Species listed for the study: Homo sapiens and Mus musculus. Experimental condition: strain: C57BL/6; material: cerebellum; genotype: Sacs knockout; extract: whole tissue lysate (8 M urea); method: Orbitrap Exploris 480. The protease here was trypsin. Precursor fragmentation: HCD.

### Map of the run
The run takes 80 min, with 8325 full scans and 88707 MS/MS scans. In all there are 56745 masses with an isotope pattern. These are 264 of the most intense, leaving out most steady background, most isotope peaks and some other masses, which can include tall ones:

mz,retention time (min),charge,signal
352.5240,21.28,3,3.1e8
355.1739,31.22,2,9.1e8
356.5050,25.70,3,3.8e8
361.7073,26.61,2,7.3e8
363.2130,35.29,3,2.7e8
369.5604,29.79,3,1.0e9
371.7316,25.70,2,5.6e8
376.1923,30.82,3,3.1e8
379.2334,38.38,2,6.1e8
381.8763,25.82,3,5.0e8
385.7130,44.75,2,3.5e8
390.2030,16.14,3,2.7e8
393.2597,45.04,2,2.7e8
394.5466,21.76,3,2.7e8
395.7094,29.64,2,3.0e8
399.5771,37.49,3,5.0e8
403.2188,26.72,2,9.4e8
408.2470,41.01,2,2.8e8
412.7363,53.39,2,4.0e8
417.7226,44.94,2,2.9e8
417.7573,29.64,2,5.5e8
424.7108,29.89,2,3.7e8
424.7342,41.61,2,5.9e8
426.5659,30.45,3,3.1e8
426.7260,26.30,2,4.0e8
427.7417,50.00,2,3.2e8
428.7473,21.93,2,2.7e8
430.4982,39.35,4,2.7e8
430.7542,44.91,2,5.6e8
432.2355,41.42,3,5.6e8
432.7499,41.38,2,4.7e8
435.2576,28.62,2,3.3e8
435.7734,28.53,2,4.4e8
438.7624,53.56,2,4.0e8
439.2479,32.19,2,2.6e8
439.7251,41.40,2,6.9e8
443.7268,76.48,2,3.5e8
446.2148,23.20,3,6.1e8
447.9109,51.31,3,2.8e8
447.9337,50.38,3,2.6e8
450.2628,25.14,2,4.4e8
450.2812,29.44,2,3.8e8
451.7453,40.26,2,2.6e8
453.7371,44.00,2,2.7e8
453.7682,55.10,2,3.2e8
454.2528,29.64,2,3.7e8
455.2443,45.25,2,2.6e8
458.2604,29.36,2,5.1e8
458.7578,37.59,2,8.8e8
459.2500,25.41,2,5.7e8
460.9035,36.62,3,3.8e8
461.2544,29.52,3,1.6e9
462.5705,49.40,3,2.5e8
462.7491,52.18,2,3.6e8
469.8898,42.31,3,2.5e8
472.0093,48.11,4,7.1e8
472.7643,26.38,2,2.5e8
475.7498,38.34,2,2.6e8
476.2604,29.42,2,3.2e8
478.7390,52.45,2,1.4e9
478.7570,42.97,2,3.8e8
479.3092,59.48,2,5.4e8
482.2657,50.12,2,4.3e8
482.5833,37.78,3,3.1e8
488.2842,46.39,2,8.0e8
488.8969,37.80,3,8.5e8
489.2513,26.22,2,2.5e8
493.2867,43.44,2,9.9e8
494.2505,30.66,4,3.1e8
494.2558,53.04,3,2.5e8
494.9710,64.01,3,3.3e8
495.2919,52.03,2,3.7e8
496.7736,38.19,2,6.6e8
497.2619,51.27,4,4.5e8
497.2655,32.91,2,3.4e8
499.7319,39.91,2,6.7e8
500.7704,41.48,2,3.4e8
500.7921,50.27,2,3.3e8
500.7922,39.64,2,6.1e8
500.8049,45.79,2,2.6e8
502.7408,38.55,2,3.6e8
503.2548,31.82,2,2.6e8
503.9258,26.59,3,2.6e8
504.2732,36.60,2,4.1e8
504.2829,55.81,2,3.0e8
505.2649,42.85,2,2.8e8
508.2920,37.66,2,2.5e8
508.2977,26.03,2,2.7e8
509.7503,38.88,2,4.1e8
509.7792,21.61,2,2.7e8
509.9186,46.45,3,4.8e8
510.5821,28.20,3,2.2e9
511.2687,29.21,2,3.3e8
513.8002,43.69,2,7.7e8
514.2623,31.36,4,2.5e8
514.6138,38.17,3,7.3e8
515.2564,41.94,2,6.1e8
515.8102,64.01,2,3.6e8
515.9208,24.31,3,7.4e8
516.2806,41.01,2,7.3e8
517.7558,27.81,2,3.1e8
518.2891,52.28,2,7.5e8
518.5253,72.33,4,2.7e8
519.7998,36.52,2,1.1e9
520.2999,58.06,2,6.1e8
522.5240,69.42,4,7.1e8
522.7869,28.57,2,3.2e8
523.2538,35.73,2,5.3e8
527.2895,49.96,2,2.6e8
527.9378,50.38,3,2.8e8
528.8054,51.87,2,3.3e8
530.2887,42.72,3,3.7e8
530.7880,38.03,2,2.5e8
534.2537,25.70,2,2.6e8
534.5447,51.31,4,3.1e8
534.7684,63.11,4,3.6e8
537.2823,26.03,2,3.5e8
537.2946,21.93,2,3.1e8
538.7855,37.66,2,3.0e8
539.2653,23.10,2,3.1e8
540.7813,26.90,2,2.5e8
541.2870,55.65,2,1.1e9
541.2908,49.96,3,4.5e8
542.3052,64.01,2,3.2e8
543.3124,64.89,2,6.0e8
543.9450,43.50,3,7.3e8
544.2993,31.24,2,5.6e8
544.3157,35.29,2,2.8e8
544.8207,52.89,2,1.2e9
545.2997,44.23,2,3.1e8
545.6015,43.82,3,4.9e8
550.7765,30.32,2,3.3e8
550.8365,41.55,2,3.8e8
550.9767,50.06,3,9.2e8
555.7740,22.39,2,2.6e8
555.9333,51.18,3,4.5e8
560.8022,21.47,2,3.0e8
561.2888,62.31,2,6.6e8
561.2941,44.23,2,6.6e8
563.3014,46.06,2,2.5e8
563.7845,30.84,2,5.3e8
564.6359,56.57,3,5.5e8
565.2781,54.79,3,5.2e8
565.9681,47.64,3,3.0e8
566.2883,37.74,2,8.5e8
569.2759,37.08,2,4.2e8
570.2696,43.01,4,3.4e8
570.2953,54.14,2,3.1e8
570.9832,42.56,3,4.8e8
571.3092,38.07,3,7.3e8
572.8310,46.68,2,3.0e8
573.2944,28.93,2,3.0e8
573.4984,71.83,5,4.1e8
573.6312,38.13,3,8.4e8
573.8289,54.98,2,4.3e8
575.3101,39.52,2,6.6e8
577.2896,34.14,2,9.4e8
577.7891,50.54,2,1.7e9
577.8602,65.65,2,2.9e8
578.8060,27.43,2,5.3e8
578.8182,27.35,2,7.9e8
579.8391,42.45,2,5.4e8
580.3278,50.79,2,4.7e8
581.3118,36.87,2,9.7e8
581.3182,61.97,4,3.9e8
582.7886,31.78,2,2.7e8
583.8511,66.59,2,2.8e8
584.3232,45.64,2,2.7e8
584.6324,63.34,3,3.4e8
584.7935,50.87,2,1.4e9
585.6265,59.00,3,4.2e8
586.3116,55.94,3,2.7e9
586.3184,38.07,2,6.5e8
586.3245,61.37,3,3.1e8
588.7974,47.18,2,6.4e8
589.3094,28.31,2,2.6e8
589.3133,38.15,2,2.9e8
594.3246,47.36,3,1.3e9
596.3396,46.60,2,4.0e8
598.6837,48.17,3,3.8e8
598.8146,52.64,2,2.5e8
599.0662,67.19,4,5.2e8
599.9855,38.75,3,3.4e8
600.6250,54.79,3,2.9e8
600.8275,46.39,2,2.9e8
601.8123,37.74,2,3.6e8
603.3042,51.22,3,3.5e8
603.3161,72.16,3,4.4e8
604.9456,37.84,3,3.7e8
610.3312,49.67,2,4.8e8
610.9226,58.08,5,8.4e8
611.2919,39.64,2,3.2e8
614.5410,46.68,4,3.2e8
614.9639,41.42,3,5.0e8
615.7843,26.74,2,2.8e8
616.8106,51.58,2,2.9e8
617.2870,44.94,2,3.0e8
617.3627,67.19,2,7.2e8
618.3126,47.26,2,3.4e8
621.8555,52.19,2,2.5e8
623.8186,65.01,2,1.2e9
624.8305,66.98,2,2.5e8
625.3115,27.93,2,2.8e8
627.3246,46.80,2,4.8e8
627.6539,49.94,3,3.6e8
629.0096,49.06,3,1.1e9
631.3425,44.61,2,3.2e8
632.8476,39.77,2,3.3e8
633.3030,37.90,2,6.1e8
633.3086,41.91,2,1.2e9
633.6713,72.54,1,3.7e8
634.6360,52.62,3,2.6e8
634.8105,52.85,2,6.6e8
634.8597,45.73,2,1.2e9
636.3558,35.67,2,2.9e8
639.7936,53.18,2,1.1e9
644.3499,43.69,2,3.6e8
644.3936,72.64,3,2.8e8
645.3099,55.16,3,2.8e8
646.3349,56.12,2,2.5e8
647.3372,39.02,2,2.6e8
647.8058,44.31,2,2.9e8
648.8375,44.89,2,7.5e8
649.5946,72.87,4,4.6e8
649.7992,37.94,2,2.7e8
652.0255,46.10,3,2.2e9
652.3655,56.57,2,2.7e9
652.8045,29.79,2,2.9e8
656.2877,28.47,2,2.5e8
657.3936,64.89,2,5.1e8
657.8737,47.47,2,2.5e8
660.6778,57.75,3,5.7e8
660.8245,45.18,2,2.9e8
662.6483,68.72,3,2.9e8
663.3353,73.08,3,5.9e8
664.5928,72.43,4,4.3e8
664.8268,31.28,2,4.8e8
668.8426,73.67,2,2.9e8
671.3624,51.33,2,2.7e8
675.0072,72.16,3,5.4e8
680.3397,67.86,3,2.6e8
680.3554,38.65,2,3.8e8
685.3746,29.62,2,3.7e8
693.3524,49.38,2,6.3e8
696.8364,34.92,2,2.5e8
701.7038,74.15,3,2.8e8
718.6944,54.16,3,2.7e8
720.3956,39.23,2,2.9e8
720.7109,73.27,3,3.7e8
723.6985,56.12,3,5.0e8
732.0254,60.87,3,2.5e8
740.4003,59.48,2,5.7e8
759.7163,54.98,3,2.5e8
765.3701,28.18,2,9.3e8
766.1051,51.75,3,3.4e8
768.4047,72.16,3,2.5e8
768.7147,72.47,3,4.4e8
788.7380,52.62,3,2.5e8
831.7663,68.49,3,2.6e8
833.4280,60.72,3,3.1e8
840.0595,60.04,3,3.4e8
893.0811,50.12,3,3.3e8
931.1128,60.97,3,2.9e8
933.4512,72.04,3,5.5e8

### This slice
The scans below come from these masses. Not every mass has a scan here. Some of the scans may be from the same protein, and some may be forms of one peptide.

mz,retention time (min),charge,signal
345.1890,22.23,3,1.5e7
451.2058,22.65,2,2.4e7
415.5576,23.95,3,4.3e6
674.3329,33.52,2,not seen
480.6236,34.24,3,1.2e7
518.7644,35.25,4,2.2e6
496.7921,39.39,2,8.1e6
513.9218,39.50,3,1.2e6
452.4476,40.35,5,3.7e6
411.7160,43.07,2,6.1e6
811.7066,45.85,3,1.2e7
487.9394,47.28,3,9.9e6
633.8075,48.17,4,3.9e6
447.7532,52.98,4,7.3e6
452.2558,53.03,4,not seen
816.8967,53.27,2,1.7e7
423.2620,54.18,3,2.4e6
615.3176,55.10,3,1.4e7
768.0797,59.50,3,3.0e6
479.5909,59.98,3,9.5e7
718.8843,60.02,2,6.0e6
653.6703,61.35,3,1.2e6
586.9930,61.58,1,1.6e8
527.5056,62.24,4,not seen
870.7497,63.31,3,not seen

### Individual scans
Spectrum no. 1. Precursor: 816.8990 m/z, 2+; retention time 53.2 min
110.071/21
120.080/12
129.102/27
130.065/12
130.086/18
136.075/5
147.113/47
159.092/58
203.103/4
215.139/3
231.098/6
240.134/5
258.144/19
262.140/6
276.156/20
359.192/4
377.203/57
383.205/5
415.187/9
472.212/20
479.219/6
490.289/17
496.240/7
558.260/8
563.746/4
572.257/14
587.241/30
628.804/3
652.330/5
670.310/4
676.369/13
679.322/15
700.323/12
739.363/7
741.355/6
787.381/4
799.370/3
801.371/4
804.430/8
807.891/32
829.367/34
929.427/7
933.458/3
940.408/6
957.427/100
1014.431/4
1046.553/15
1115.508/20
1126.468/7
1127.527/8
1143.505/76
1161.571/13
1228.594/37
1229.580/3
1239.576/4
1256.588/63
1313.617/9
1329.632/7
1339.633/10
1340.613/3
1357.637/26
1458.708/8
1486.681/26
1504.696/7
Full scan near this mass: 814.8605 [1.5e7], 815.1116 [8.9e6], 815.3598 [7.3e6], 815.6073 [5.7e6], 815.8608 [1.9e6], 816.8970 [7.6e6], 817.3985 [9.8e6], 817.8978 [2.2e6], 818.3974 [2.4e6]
Peptide matches:
1) READDLEQWITEK | 0.99
Source protein: Spectrin beta chain, erythrocytic (Sptb, P15508)
Assignments: y1 147.11, y2 276.16, y3 377.20, y4 490.29, y5 676.37, y6 804.43, y7 933.46, y8 1046.55, y9 1161.57, b4 472.21, b5 587.24, b6 700.32, b7 829.37, b7++ 415.19, b8 957.43, b8++ 479.22, b9 1143.51, b9++ 572.26, b10 1256.59, b10++ 628.80, b11 1357.64, b11++ 679.32, b12 1486.68, y1-H2O 129.10, y1-NH3 130.09, y2-H2O 258.14, y3-H2O 359.19, y11-H2O 1329.63, b8-NH3 940.41, b9-NH3 1126.47, b9-NH3++ 563.75, b10-NH3 1239.58, b11-H2O 1339.63, b11-NH3 1340.61, b11-H2O++ 670.31, a7 801.37, a8 929.43, a9 1115.51, a10 1228.59, parent-H2O++ 807.89, TE-CO internal 203.10, IT internal 215.14, TE internal 231.10, immonium W 159.09

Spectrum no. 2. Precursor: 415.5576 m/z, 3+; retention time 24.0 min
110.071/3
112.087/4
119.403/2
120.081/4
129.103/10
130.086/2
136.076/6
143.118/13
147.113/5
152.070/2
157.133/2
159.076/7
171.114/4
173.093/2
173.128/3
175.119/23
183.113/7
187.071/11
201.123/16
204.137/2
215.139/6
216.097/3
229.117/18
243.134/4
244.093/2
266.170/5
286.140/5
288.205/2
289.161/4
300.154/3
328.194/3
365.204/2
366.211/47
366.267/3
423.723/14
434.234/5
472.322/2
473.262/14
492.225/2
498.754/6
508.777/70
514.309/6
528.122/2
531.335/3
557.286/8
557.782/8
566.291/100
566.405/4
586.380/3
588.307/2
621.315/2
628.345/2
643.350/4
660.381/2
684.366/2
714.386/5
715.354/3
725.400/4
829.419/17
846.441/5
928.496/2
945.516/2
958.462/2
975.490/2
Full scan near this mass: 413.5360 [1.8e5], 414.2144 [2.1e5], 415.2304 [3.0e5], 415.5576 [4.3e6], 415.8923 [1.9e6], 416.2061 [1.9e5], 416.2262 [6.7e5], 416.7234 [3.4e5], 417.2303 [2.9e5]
Peptide matches:
1) IDAVDAETVRR | 0.99
Source protein: Mitochondrial-processing peptidase subunit beta (Pmpcb, Q9CXT8)
Assignments: y1 175.12, y4 531.34, y4++ 266.17, y5 660.38, y6++ 366.21, y7 846.44, y7++ 423.72, y8 945.52, y8++ 473.26, y9++ 508.78, y10++ 566.29, b2 229.12, b3 300.15, y4-NH3 514.31, y5-NH3 643.35, y6-NH3 714.39, y7-NH3 829.42, y10-H2O++ 557.29, y10-NH3++ 557.78, a2 201.12, AV-CO internal 143.12, DA-CO internal 159.08, AV internal 171.11, DA internal 187.07, DAV internal 286.14, immonium R-NH3 112.09

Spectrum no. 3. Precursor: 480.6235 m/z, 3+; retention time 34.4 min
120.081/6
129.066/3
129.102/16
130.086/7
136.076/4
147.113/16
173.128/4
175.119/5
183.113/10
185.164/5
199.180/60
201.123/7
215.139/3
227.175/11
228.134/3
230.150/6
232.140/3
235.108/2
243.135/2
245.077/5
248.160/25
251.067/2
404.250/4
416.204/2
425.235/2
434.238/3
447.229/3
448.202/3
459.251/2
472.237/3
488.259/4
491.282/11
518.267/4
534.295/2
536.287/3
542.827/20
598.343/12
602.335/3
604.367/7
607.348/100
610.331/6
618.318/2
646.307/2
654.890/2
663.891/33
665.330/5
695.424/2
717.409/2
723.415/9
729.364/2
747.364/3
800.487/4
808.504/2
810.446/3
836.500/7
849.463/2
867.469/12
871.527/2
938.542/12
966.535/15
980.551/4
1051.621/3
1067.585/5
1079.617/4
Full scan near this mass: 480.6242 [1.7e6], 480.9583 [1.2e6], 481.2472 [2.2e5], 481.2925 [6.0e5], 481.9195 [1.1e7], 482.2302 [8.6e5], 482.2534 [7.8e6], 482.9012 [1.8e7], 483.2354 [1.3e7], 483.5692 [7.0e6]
Peptide matches:
1) LIEGRAPVISGVTK | 0.99
Source protein: Tubulin polymerization-promoting protein (Tppp, Q7TQD2)
Assignments: y1 147.11, y2 248.16, y4 404.25, y5 491.28, y6 604.37, y8 800.49, y9 871.53, y11++ 542.83, y12++ 607.35, y13++ 663.89, b2 227.18, b8 836.50, y1-H2O 129.10, y1-NH3 130.09, y2-H2O 230.15, y12-H2O++ 598.34, y13-H2O++ 654.89, a2 199.18, a8 808.50, IS-CO internal 173.13, IS-H2O internal 183.11, IS internal 201.12, IE-CO internal 215.14, IE internal 243.14

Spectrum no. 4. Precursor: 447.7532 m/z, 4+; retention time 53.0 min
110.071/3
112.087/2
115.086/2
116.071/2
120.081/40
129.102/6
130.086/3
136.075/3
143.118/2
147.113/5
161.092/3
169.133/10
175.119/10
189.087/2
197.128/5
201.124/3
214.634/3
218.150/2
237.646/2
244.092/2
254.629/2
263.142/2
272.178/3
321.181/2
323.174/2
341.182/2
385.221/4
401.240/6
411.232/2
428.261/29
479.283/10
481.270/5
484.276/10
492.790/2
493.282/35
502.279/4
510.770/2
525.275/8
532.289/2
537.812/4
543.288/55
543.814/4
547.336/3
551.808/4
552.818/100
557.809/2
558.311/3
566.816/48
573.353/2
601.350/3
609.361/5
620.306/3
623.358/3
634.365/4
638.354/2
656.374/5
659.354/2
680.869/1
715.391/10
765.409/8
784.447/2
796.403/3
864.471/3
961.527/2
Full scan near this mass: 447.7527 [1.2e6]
Peptide matches:
1) RVEFLRPSFIDGT(-h2o)IR | 0.85
Source protein: Nectin-1 (Nectin1, Q9JKF6)
Assignments: y1 175.12, y4 428.26, y4++ 214.63, y5 543.29, y6 656.37, b3 385.22, b4 532.29, b6++ 401.24, b8++ 493.28, b9++ 566.82, b10++ 623.36, b11++ 680.87, y4-NH3 411.23, y5-H2O 525.28, y5-H2O++ 263.14, b2-NH3++ 120.08, b6-NH3 784.45, b8-H2O++ 484.28, b9-H2O++ 557.81, T(-h2o)I-CO internal 169.13, T(-h2o)I internal 197.13, immonium R-NH3 112.09, b9-H2O++ isotope 558.31

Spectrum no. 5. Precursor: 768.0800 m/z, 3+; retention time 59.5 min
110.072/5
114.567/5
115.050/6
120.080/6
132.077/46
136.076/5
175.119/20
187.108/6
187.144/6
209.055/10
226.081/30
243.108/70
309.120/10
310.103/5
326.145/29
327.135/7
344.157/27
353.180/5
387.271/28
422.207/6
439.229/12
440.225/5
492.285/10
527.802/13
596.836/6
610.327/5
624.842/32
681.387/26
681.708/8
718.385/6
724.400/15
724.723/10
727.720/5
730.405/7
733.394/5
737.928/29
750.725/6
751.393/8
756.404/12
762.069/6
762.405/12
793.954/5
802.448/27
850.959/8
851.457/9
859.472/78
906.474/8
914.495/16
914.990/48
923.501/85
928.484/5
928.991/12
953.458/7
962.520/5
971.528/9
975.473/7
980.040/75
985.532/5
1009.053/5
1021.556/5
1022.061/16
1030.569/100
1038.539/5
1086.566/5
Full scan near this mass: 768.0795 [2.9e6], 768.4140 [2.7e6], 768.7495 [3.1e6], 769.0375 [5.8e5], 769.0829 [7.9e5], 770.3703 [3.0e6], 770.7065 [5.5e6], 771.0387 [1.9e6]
Peptide matches:
1) NQTLQNEILGHAPRVEDVLR | 0.99
Source protein: Spectrin beta chain, erythrocytic (Sptb, P15508)
Assignments: y1 175.12, y3 387.27, y6 730.41, y8++ 492.29, y9++ 527.80, y11++ 624.84, y12++ 681.39, y13++ 737.93, y14++ 802.45, y15++ 859.47, y16++ 923.50, y17++ 980.04, y18++ 1030.57, b2 243.11, b3 344.16, y15-NH3++ 850.96, y16-H2O++ 914.50, y16-NH3++ 914.99, y17-NH3++ 971.53, y18-H2O++ 1021.56, y18-NH3++ 1022.06, b2-NH3 226.08, b3-H2O 326.15, b4-H2O 439.23, parent-H2O+++ 762.07, parent-NH3+++ 762.41, immonium H 110.07, y15-NH3++ isotope 851.46

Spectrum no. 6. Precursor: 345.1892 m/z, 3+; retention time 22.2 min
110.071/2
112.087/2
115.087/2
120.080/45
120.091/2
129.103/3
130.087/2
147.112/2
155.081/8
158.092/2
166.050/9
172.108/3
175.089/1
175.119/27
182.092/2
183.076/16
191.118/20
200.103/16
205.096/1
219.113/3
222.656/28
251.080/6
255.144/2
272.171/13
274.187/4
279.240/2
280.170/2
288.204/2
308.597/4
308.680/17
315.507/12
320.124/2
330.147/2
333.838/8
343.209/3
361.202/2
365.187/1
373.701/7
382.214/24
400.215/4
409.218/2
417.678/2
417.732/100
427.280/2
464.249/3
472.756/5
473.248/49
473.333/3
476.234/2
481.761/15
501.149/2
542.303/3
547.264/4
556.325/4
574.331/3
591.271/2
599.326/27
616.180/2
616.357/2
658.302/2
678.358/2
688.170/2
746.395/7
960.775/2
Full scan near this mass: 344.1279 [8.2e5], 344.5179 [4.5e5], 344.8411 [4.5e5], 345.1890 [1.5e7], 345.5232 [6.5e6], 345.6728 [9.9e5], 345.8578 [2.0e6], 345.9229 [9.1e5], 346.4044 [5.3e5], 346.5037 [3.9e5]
Peptide matches:
1) AQAFGDRIR | 0.99
Source protein: Apolipoprotein E (Apoe, P08226)
Assignments: y1 175.12, y2 288.20, y3++ 222.66, y4++ 280.17, y5 616.36, y5++ 308.68, y6++ 382.21, y6+++ 255.14, y7++ 417.73, y8++ 481.76, b2 200.10, y1-NH3 158.09, y3-NH3 427.28, y4-NH3 542.30, y5-NH3 599.33, y6-NH3 746.40, y6-NH3++ 373.70, y7-NH3++ 409.22, y8-H2O++ 472.76, y8-NH3++ 473.25, b2-H2O 182.09, b2-NH3 183.08, a2 172.11, AF-CO internal 191.12, FG internal 205.10, AF internal 219.11, FGD internal 320.12, immonium R-NH3 112.09, immonium F 120.08

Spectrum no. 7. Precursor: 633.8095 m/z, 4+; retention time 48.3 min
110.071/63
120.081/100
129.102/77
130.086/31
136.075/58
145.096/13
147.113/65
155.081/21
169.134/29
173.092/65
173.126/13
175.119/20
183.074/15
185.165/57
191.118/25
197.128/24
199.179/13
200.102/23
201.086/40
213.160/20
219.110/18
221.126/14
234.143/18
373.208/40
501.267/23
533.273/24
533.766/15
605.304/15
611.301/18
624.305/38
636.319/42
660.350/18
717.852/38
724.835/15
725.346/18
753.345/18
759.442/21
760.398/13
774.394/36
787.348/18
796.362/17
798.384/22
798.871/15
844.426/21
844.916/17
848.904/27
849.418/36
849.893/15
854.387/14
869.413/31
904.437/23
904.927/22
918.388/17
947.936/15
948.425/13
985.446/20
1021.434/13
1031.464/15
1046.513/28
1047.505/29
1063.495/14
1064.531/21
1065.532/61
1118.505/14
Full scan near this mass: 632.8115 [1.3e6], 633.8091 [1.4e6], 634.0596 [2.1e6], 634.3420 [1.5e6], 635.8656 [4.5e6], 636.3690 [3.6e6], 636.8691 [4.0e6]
Peptide matches:
1) DRVSALERESQYLMESHPEQK | 0.90
Source protein: Spectrin beta chain, erythrocytic (Sptb, P15508)
Assignments: y1 147.11, y4 501.27, y6 725.35, y7 854.39, y8 985.45, b11++ 636.32, b12++ 717.85, b13++ 774.39, b15++ 904.44, b16++ 947.94, b19+++ 753.35, y1-H2O 129.10, y1-NH3 130.09, immonium H 110.07, immonium Y 136.08

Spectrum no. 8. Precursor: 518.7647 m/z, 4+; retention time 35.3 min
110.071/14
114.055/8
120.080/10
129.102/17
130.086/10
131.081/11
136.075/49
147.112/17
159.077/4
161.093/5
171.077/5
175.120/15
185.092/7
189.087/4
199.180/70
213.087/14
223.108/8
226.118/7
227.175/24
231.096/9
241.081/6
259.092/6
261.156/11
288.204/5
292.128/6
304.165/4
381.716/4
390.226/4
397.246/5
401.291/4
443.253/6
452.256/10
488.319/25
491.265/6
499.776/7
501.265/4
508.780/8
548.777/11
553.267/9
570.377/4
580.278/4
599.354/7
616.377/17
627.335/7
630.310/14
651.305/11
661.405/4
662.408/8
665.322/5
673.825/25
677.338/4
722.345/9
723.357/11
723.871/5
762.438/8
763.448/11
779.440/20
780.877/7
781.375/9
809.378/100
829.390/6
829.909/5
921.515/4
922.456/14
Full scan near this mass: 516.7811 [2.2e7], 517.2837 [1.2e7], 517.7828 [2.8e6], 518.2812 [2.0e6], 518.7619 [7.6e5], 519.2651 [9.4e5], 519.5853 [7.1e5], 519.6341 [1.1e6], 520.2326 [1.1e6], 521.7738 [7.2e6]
Peptide matches:
1) LLTSPDVSYDEARNLHNK | 0.99
Source protein: Spectrin beta chain, erythrocytic (Sptb, P15508)
Assignments: y1 147.11, y2 261.16, y2++ 131.08, y8++ 491.27, y9++ 548.78, y10++ 630.31, y11++ 673.83, y12++ 723.36, y13++ 780.88, y14++ 829.39, y14+++ 553.27, b2 227.18, b6 627.34, b14++ 781.38, y1-H2O 129.10, y1-NH3 130.09, b4-H2O 397.25, a2 199.18, TS-CO internal 161.09, TS-H2O internal 171.08, SP internal 185.09, TS internal 189.09, PD internal 213.09, immonium H 110.07, immonium Y 136.08

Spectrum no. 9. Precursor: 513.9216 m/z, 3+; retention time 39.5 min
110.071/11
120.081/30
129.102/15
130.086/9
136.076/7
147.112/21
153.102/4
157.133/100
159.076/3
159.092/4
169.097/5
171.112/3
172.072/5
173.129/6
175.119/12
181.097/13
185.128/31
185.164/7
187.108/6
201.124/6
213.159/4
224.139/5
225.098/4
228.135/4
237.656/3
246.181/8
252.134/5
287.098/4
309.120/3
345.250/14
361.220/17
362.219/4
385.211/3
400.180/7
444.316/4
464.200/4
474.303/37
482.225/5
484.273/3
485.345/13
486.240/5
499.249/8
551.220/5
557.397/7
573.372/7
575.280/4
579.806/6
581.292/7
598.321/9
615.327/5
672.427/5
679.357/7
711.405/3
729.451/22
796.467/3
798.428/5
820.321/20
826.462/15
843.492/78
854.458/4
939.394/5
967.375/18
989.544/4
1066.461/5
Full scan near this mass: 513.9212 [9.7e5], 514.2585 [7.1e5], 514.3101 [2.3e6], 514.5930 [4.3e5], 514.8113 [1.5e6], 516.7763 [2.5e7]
Peptide matches:
1) ES(-h2o)QSHPGDFVLSVR | 0.35
2) ESQS(-h2o)HPGDFVLSVR | 0.30
3) E(-h2o)SQSHPGDFVLSVR | 0.25
Source protein: Tyrosine-protein phosphatase non-receptor type 11 (Ptpn11, P35235)
Assignments (first sequence): y1 175.12, y3 361.22, y4 474.30, y4++ 237.66, y5 573.37, y9 989.54, b5 551.22, b8 820.32, b10 1066.46, y11-H2O++ 598.32, b3-H2O 309.12, immonium H 110.07, immonium F 120.08

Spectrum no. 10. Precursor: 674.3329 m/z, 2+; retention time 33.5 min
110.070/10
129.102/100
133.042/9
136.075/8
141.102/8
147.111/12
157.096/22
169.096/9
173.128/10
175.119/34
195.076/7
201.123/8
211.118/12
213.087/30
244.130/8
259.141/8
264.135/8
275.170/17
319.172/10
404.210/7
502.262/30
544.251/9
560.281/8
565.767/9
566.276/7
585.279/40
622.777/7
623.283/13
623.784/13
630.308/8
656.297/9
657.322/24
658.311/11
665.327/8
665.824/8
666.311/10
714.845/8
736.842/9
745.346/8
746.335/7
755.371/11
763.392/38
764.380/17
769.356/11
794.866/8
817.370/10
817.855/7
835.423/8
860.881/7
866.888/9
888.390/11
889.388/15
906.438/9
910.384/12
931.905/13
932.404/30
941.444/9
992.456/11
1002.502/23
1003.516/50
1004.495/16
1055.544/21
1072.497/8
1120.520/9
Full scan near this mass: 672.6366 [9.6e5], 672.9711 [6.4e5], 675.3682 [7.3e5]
Peptide matches:
1) ARQGGDLGWMTR | 0.99
Source protein: Peptidyl-prolyl cis-trans isomerase NIMA-interacting 4 (Pin4, Q9CWW6)
Assignments: y1 175.12, y6 763.39, y9 992.46, y10 1120.52, b6 585.28, b8 755.37, b9 941.44, b10 1072.50, y2-NH3 259.14, y11-NH3++ 630.31, b2-NH3 211.12, parent-H2O++ 665.33, parent-NH3++ 665.82

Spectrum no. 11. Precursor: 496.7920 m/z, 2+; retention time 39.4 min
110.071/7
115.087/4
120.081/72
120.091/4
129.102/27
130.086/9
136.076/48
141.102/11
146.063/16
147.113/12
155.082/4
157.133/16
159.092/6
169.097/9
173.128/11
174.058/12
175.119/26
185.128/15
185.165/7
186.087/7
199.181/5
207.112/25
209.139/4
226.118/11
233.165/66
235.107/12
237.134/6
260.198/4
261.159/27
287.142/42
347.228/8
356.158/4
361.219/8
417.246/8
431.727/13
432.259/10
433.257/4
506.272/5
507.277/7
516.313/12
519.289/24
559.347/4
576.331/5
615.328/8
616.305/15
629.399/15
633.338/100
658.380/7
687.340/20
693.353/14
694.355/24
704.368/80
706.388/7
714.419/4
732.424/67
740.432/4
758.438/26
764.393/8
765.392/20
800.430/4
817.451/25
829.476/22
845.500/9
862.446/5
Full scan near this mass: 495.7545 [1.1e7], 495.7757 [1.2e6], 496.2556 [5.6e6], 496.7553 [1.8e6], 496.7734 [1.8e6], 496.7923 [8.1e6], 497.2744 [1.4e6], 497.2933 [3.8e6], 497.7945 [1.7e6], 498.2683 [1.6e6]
Peptide matches:
1) FLVGTQSLK | 0.99
Source protein: EARP and GARP complex-interacting protein 1 (Eipr1, Q8K0G5)
Assignments: y1 147.11, y2 260.20, y3 347.23, y5 576.33, y7 732.42, y8 845.50, b2 261.16, b4 417.25, y1-H2O 129.10, y1-NH3 130.09, y7-H2O 714.42, a2 233.17, immonium F 120.08

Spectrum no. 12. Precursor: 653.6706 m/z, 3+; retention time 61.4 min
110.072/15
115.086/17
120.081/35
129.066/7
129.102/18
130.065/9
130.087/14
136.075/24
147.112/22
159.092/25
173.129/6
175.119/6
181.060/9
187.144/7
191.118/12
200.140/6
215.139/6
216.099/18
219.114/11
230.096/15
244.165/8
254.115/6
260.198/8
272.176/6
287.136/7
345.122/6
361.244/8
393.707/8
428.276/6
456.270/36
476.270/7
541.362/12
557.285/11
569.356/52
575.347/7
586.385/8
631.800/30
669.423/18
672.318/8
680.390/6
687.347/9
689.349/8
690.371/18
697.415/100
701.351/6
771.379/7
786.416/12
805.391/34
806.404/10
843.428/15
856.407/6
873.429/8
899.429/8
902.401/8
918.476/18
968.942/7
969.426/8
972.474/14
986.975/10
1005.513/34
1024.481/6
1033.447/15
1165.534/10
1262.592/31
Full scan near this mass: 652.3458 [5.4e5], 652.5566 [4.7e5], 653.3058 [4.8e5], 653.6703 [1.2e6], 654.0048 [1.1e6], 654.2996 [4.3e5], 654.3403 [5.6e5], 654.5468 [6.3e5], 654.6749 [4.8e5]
Peptide matches:
1) RWILQPC(cam)SLDDVDTLK | 0.99
Source protein: ADP-ribosylation factor-like protein 15 (Arl15, Q8BGR6)
Assignments: y1 147.11, y2 260.20, y3 361.24, y4 476.27, y5 575.35, y6 690.37, y7 805.39, y8 918.48, y9 1005.51, y10 1165.53, y11 1262.59, y11++ 631.80, b3 456.27, b4 569.36, b5 697.42, y1-H2O 129.10, y1-NH3 130.09, b5-NH3 680.39, a3 428.28, a4 541.36, a5 669.42, TL-CO internal 187.14, TL internal 215.14, PC(cam)S internal 345.12, immonium W 159.09

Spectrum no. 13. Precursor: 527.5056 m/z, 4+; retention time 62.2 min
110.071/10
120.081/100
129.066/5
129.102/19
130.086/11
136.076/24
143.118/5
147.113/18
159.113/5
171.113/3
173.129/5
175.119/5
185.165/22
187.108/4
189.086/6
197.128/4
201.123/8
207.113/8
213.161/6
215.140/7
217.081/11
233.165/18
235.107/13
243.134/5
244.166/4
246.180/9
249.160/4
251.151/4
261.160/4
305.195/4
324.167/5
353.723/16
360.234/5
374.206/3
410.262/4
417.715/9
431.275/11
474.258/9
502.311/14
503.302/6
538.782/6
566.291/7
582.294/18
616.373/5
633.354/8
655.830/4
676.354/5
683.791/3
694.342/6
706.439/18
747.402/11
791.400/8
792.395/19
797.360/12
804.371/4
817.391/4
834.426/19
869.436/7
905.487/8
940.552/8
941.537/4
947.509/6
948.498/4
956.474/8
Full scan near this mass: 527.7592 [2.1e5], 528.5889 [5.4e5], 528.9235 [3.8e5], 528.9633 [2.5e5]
Peptide matches:
1) VSHLEQCFSELSNMAAGRK | 0.99
Source protein: Spectrin beta chain, erythrocytic (Sptb, P15508)
Assignments: y1 147.11, y3 360.23, y4 431.28, y5 502.31, y6 633.35, y7 747.40, y7++ 374.21, y8 834.43, y8++ 417.72, y9 947.51, y9++ 474.26, y10++ 538.78, y11++ 582.29, y12++ 655.83, b2 187.11, b3 324.17, b5 566.29, b6 694.34, b7 797.36, y1-H2O 129.10, y1-NH3 130.09, y8-NH3 817.39, b6-H2O 676.35, a2 159.11, AG internal 129.07, LS-CO internal 173.13, SE-CO internal 189.09, LS internal 201.12, FS-CO internal 207.11, LE-CO internal 215.14, SE internal 217.08, FS internal 235.11, LE internal 243.13, HL internal 251.15, immonium H 110.07, immonium F 120.08

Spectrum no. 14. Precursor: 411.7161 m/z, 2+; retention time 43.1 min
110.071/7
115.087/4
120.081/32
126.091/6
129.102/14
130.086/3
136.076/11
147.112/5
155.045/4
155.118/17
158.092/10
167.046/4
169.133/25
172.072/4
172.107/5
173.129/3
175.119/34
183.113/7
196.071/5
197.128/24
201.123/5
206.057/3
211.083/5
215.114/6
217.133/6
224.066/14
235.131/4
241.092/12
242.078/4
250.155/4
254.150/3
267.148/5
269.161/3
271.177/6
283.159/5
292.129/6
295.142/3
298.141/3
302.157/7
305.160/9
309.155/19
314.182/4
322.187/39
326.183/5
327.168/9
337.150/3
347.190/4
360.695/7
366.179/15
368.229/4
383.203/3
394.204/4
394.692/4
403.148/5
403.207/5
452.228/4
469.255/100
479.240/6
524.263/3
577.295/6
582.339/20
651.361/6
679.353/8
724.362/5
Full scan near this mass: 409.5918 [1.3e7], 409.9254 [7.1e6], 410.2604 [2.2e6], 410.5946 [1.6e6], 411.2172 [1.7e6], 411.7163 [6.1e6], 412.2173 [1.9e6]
Peptide matches:
1) GNS(-h2o)LFFR | 0.90
Source protein: Mitochondrial carrier homolog 2 (Mtch2, Q791V5)
Assignments: y1 175.12, y2 322.19, y3 469.26, y4 582.34, y5 651.36, y5++ 326.18, y6++ 383.20, b2 172.07, b3 241.09, y1-NH3 158.09, y2-NH3 305.16, y3-NH3 452.23, y4-NH3++ 283.16, b2-NH3 155.05, b3-NH3 224.07, b4-NH3 337.15, parent-NH3++ 403.21, S(-h2o)L-CO internal 155.12, S(-h2o)L internal 183.11, FF-CO internal 267.15, FF internal 295.14, immonium F 120.08

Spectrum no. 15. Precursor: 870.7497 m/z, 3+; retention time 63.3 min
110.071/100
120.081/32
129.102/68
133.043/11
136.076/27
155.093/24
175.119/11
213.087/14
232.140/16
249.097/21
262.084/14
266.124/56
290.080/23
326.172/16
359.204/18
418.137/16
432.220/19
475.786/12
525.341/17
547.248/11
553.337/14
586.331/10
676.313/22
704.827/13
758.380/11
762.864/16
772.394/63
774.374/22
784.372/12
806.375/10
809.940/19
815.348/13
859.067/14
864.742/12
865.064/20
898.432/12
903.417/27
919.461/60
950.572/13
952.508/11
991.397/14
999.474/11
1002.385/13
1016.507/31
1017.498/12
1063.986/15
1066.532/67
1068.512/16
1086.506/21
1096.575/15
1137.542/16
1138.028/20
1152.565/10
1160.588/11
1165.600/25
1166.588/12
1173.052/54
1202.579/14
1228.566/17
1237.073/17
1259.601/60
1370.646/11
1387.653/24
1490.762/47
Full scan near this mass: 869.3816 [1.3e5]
Peptide matches:
1) HQAFMAELASHQGWLENIDAEGR | 0.90
Source protein: Spectrin beta chain, erythrocytic (Sptb, P15508)
Assignments: y1 175.12, y2 232.14, y4 432.22, y5 547.25, y7 774.37, y8 903.42, y9 1016.51, y10 1202.58, y11 1259.60, y12 1387.65, y13++ 762.86, y14++ 806.38, y16++ 898.43, y19++ 1063.99, y20++ 1137.54, y21++ 1173.05, y22++ 1237.07, b2 266.12, b7 815.35, b9 999.47, b10 1086.51, b12++ 676.31, b13++ 704.83, y12-NH3 1370.65, y22-NH3++ 1228.57, b2-NH3 249.10, parent-H2O+++ 864.74, parent-NH3+++ 865.06, immonium H 110.07, immonium F 120.08

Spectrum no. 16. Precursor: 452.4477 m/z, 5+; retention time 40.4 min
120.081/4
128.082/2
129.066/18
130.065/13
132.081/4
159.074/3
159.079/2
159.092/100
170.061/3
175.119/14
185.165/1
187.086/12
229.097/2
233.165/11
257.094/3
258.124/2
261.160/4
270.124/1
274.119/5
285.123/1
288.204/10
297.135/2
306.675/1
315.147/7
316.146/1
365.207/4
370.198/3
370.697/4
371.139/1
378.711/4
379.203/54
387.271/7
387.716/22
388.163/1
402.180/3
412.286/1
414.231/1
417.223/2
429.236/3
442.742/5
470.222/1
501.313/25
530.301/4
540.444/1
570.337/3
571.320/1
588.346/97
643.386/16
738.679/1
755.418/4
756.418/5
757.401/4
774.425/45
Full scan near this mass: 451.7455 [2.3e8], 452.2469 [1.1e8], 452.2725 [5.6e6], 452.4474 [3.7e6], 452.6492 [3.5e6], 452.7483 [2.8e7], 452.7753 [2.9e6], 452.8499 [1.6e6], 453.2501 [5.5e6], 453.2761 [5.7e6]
Peptide matches: none found

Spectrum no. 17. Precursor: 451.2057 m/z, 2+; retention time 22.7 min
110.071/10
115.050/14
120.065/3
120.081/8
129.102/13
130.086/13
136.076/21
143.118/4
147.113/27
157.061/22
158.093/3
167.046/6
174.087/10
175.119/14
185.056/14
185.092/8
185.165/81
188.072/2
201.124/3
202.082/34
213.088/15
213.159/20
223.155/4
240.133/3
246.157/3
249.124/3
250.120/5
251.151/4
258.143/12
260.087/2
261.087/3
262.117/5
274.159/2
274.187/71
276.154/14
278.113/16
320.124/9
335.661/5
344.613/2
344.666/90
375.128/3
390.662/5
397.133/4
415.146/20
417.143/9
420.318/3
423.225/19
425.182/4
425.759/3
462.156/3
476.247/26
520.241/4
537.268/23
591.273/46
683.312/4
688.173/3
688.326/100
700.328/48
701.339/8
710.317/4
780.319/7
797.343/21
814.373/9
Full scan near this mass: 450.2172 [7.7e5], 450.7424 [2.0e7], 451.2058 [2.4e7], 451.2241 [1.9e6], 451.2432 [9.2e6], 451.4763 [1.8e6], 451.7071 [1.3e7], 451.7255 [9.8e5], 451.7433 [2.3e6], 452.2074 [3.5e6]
Peptide matches: none found

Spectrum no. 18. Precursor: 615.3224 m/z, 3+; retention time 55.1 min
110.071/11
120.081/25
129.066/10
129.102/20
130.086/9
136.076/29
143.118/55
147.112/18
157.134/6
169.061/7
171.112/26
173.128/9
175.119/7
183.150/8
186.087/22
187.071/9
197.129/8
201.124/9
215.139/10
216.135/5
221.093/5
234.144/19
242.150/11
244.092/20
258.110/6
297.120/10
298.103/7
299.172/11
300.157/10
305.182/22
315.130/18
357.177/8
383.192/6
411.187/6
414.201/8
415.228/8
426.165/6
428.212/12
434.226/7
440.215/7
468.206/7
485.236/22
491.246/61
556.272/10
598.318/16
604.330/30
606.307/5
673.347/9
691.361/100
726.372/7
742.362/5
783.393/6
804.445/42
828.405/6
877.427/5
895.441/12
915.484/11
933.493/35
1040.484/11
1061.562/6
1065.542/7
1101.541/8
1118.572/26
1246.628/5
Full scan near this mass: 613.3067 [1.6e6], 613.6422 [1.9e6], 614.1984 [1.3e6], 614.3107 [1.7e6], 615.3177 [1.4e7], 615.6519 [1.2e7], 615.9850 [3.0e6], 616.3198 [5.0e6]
Peptide matches:
1) GLQDALQGQELSLGEASK | 0.90
Source protein: Spectrin beta chain, erythrocytic (Sptb, P15508)
Assignments: y1 147.11, y2 234.14, y3 305.18, y4 434.23, y5 491.25, y6 604.33, y7 691.36, y8 804.45, y9 933.49, y10 1061.56, y11 1118.57, y12 1246.63, b2 171.11, b3 299.17, b4 414.20, b5 485.24, b6 598.32, b7 726.37, b8 783.39, b10 1040.48, y1-H2O 129.10, y1-NH3 130.09, y2-H2O 216.14, y7-H2O 673.35, y9-H2O 915.48, y11-NH3 1101.54, y16-H2O++ 828.41, b5-NH3 468.21, a2 143.12, LS-CO internal 173.13, QG internal 186.09, DA internal 187.07, LS internal 201.12, LQ internal 242.15, QD internal 244.09, QE internal 258.11, DAL internal 300.16, QDA internal 315.13, LQD internal 357.18, LQDA internal 428.21

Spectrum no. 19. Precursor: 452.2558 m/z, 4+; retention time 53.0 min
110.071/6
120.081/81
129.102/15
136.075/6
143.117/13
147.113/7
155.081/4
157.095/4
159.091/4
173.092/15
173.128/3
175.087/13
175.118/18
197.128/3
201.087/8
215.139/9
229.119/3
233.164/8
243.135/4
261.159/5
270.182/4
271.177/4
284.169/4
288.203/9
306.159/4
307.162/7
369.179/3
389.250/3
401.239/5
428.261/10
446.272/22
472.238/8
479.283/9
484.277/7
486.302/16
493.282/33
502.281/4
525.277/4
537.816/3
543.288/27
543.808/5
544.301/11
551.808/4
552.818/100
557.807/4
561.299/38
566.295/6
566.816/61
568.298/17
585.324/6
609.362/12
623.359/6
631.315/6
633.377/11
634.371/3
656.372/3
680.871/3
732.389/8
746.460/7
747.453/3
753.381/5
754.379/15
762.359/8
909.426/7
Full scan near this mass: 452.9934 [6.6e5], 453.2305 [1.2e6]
Relative to scan 4, this peptide measures about 18.01 Da heavier. Shared peaks include that scan's b6++, b8++, b9++, b10++, b11++ and y1. Shifted by that mass: scan 4's y4 to 446.27, y5 to 561.30.
Peptide matches:
1) RVEFLRPSFIDGTIR | 0.99
Source protein: Nectin-1 (Nectin1, Q9JKF6)
Assignments: y1 175.12, y2 288.20, y3 389.25, y4 446.27, y5 561.30, b6++ 401.24, b8++ 493.28, b9++ 566.82, b10++ 623.36, b11++ 680.87, y2-NH3 271.18, y4-H2O 428.26, y5-H2O 543.29, y6-H2O 656.37, b2-NH3++ 120.08, b8-H2O++ 484.28, b9-H2O++ 557.81, TI-H2O internal 197.13, TI internal 215.14, VE internal 229.12, FL-CO internal 233.16, FL internal 261.16

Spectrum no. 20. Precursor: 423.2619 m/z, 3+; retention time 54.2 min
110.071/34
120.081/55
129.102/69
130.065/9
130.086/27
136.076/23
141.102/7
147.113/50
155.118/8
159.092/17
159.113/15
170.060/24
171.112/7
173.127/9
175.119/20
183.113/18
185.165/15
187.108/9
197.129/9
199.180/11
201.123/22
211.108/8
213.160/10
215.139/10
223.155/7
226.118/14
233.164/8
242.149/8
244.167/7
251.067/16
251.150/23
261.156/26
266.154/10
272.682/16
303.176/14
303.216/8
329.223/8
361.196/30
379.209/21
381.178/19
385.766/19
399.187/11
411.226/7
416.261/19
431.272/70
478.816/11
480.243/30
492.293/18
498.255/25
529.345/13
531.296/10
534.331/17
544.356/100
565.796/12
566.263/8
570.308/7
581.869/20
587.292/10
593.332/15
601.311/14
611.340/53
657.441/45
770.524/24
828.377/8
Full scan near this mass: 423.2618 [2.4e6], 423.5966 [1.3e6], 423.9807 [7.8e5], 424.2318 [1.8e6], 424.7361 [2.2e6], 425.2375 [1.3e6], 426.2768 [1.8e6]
Peptide matches:
1) D(-h2o)LTSVLILQRK | 0.85
Source protein: Spectrin beta chain, erythrocytic (Sptb, P15508)
Assignments: y1 147.11, y2 303.22, y3 431.27, y4 544.36, y4++ 272.68, y5 657.44, y5++ 329.22, y6 770.52, y6++ 385.77, y8++ 478.82, y9++ 529.35, b2 211.11, b4 399.19, b5 498.26, b6 611.34, y1-H2O 129.10, y1-NH3 130.09, b4-H2O 381.18, b5-H2O 480.24, b6-H2O 593.33, a2 183.11, SV-CO internal 159.11, VL-CO internal 185.17, SV internal 187.11, LT-H2O internal 197.13, VL internal 213.16, LT internal 215.14, LQ internal 242.15

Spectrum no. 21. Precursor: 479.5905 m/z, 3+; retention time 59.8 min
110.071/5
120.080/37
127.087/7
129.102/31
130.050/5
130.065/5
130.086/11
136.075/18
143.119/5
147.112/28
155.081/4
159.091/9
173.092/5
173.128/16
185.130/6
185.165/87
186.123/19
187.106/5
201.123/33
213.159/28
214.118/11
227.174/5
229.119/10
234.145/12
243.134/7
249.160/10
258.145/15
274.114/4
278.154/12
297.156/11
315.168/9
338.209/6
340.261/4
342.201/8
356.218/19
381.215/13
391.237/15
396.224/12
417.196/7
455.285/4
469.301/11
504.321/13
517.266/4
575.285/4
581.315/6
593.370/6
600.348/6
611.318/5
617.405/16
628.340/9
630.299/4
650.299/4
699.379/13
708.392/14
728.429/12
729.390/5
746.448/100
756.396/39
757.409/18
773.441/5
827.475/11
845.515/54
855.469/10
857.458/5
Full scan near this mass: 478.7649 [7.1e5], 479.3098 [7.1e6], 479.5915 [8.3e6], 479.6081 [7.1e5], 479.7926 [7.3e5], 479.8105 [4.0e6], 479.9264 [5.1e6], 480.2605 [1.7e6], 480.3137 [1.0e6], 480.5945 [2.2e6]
Peptide matches:
1) NVTVTDVDIVFSK | 0.99
Source protein: Tubulin polymerization-promoting protein (Tppp, Q7TQD2)
Assignments: y1 147.11, y2 234.15, y3 381.22, y5 593.37, y6 708.39, b2 214.12, b3 315.17, b6 630.30, b7 729.39, y1-H2O 129.10, y1-NH3 130.09, b3-H2O 297.16, b4-H2O 396.22, a2 186.12, TVTD internal 417.20, immonium F 120.08
Likely also present: IVEILLMK [z=2] - b2 213.16, y2 278.15, b3 342.20, y3 391.24, b4 455.29, y4 504.32, y5 617.41, y6 746.45, y7 845.52

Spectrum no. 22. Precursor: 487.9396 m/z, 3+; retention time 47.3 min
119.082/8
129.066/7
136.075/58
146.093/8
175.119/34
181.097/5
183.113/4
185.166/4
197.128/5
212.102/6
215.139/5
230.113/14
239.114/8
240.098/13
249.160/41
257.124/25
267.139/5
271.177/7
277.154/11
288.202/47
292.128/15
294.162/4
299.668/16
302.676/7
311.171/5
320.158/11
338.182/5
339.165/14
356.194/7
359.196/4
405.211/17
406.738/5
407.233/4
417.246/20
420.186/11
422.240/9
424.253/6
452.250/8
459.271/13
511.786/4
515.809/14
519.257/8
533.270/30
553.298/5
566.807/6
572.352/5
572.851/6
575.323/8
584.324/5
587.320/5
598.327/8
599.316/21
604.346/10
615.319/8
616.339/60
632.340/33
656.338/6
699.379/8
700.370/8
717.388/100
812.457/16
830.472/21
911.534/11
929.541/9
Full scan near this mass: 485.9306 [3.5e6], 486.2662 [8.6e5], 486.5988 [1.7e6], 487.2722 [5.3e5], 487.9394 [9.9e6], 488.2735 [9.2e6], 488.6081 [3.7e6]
Peptide matches:
1) LYQQVLTQAELR | 0.99
Source protein: Spectrin beta chain, erythrocytic (Sptb, P15508)
Assignments: y1 175.12, y2 288.20, y3 417.25, y5 616.34, y6 717.39, y6++ 359.20, y7 830.47, y8 929.54, b2 277.15, b3 405.21, b4 533.27, b5 632.34, y2-NH3 271.18, y5-H2O 598.33, y5-NH3 599.32, y5-H2O++ 299.67, y6-H2O 699.38, y7-H2O 812.46, y7-H2O++ 406.74, y8-H2O 911.53, y10-H2O++ 584.32, b5-NH3 615.32, a2 249.16, a5 604.35, LT-H2O internal 197.13, TQ-H2O internal 212.10, LT internal 215.14, TQ internal 230.11, QQ internal 257.12, YQ internal 292.13, QQV internal 356.19, YQQ internal 420.19, YQQV internal 519.26, immonium Y 136.08

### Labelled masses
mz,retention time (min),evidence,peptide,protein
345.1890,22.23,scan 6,AQAFGDRIR,Apoe
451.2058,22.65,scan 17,not assigned,-
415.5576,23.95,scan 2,IDAVDAETVRR,Pmpcb
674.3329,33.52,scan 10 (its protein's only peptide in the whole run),ARQGGDLGWMTR,Pin4 (rests on one peptide)
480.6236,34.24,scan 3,LIEGRAPVISGVTK,Tppp
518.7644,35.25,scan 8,LLTSPDVSYDEARNLHNK,Sptb
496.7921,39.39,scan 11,FLVGTQSLK,Eipr1
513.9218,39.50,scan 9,ES(-h2o)QSHPGDFVLSVR (site uncertain),Ptpn11
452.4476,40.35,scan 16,not assigned,-
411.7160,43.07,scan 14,GNS(-h2o)LFFR,Mtch2
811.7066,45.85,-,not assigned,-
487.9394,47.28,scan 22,LYQQVLTQAELR,Sptb
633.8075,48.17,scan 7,DRVSALERESQYLMESHPEQK,Sptb
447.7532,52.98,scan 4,RVEFLRPSFIDGT(-h2o)IR,Nectin1
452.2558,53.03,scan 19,RVEFLRPSFIDGTIR,Nectin1
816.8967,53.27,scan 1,READDLEQWITEK,Sptb
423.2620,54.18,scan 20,D(-h2o)LTSVLILQRK,Sptb
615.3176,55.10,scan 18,GLQDALQGQELSLGEASK,Sptb
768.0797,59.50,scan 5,NQTLQNEILGHAPRVEDVLR,Sptb
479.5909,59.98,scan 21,NVTVTDVDIVFSK,Tppp
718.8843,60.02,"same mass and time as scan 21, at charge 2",NVTVTDVDIVFSK,Tppp
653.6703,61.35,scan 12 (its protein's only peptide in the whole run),RWILQPC(cam)SLDDVDTLK,Arl15 (rests on one peptide)
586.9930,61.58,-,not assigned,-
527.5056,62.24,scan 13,VSHLEQCFSELSNMAAGRK,Sptb
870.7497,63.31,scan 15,HQAFMAELASHQGWLENIDAEGR,Sptb

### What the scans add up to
- Scans 1, 5, 7, 8, 13, 15, 18, 20 and 22: 9 peptides of Spectrin beta chain, erythrocytic (Sptb, P15508). These scans cover residues 604-622, 660-670, 821-832, 1001-1021, 1037-1054, 1286-1303, 1307-1329, 1512-1531 and 1689-1701 of its 2128 residues.
- Scans 3 and 21: 2 peptides of Tubulin polymerization-promoting protein (Tppp, Q7TQD2). These scans cover residues 89-101 and 142-155 of its 218 residues.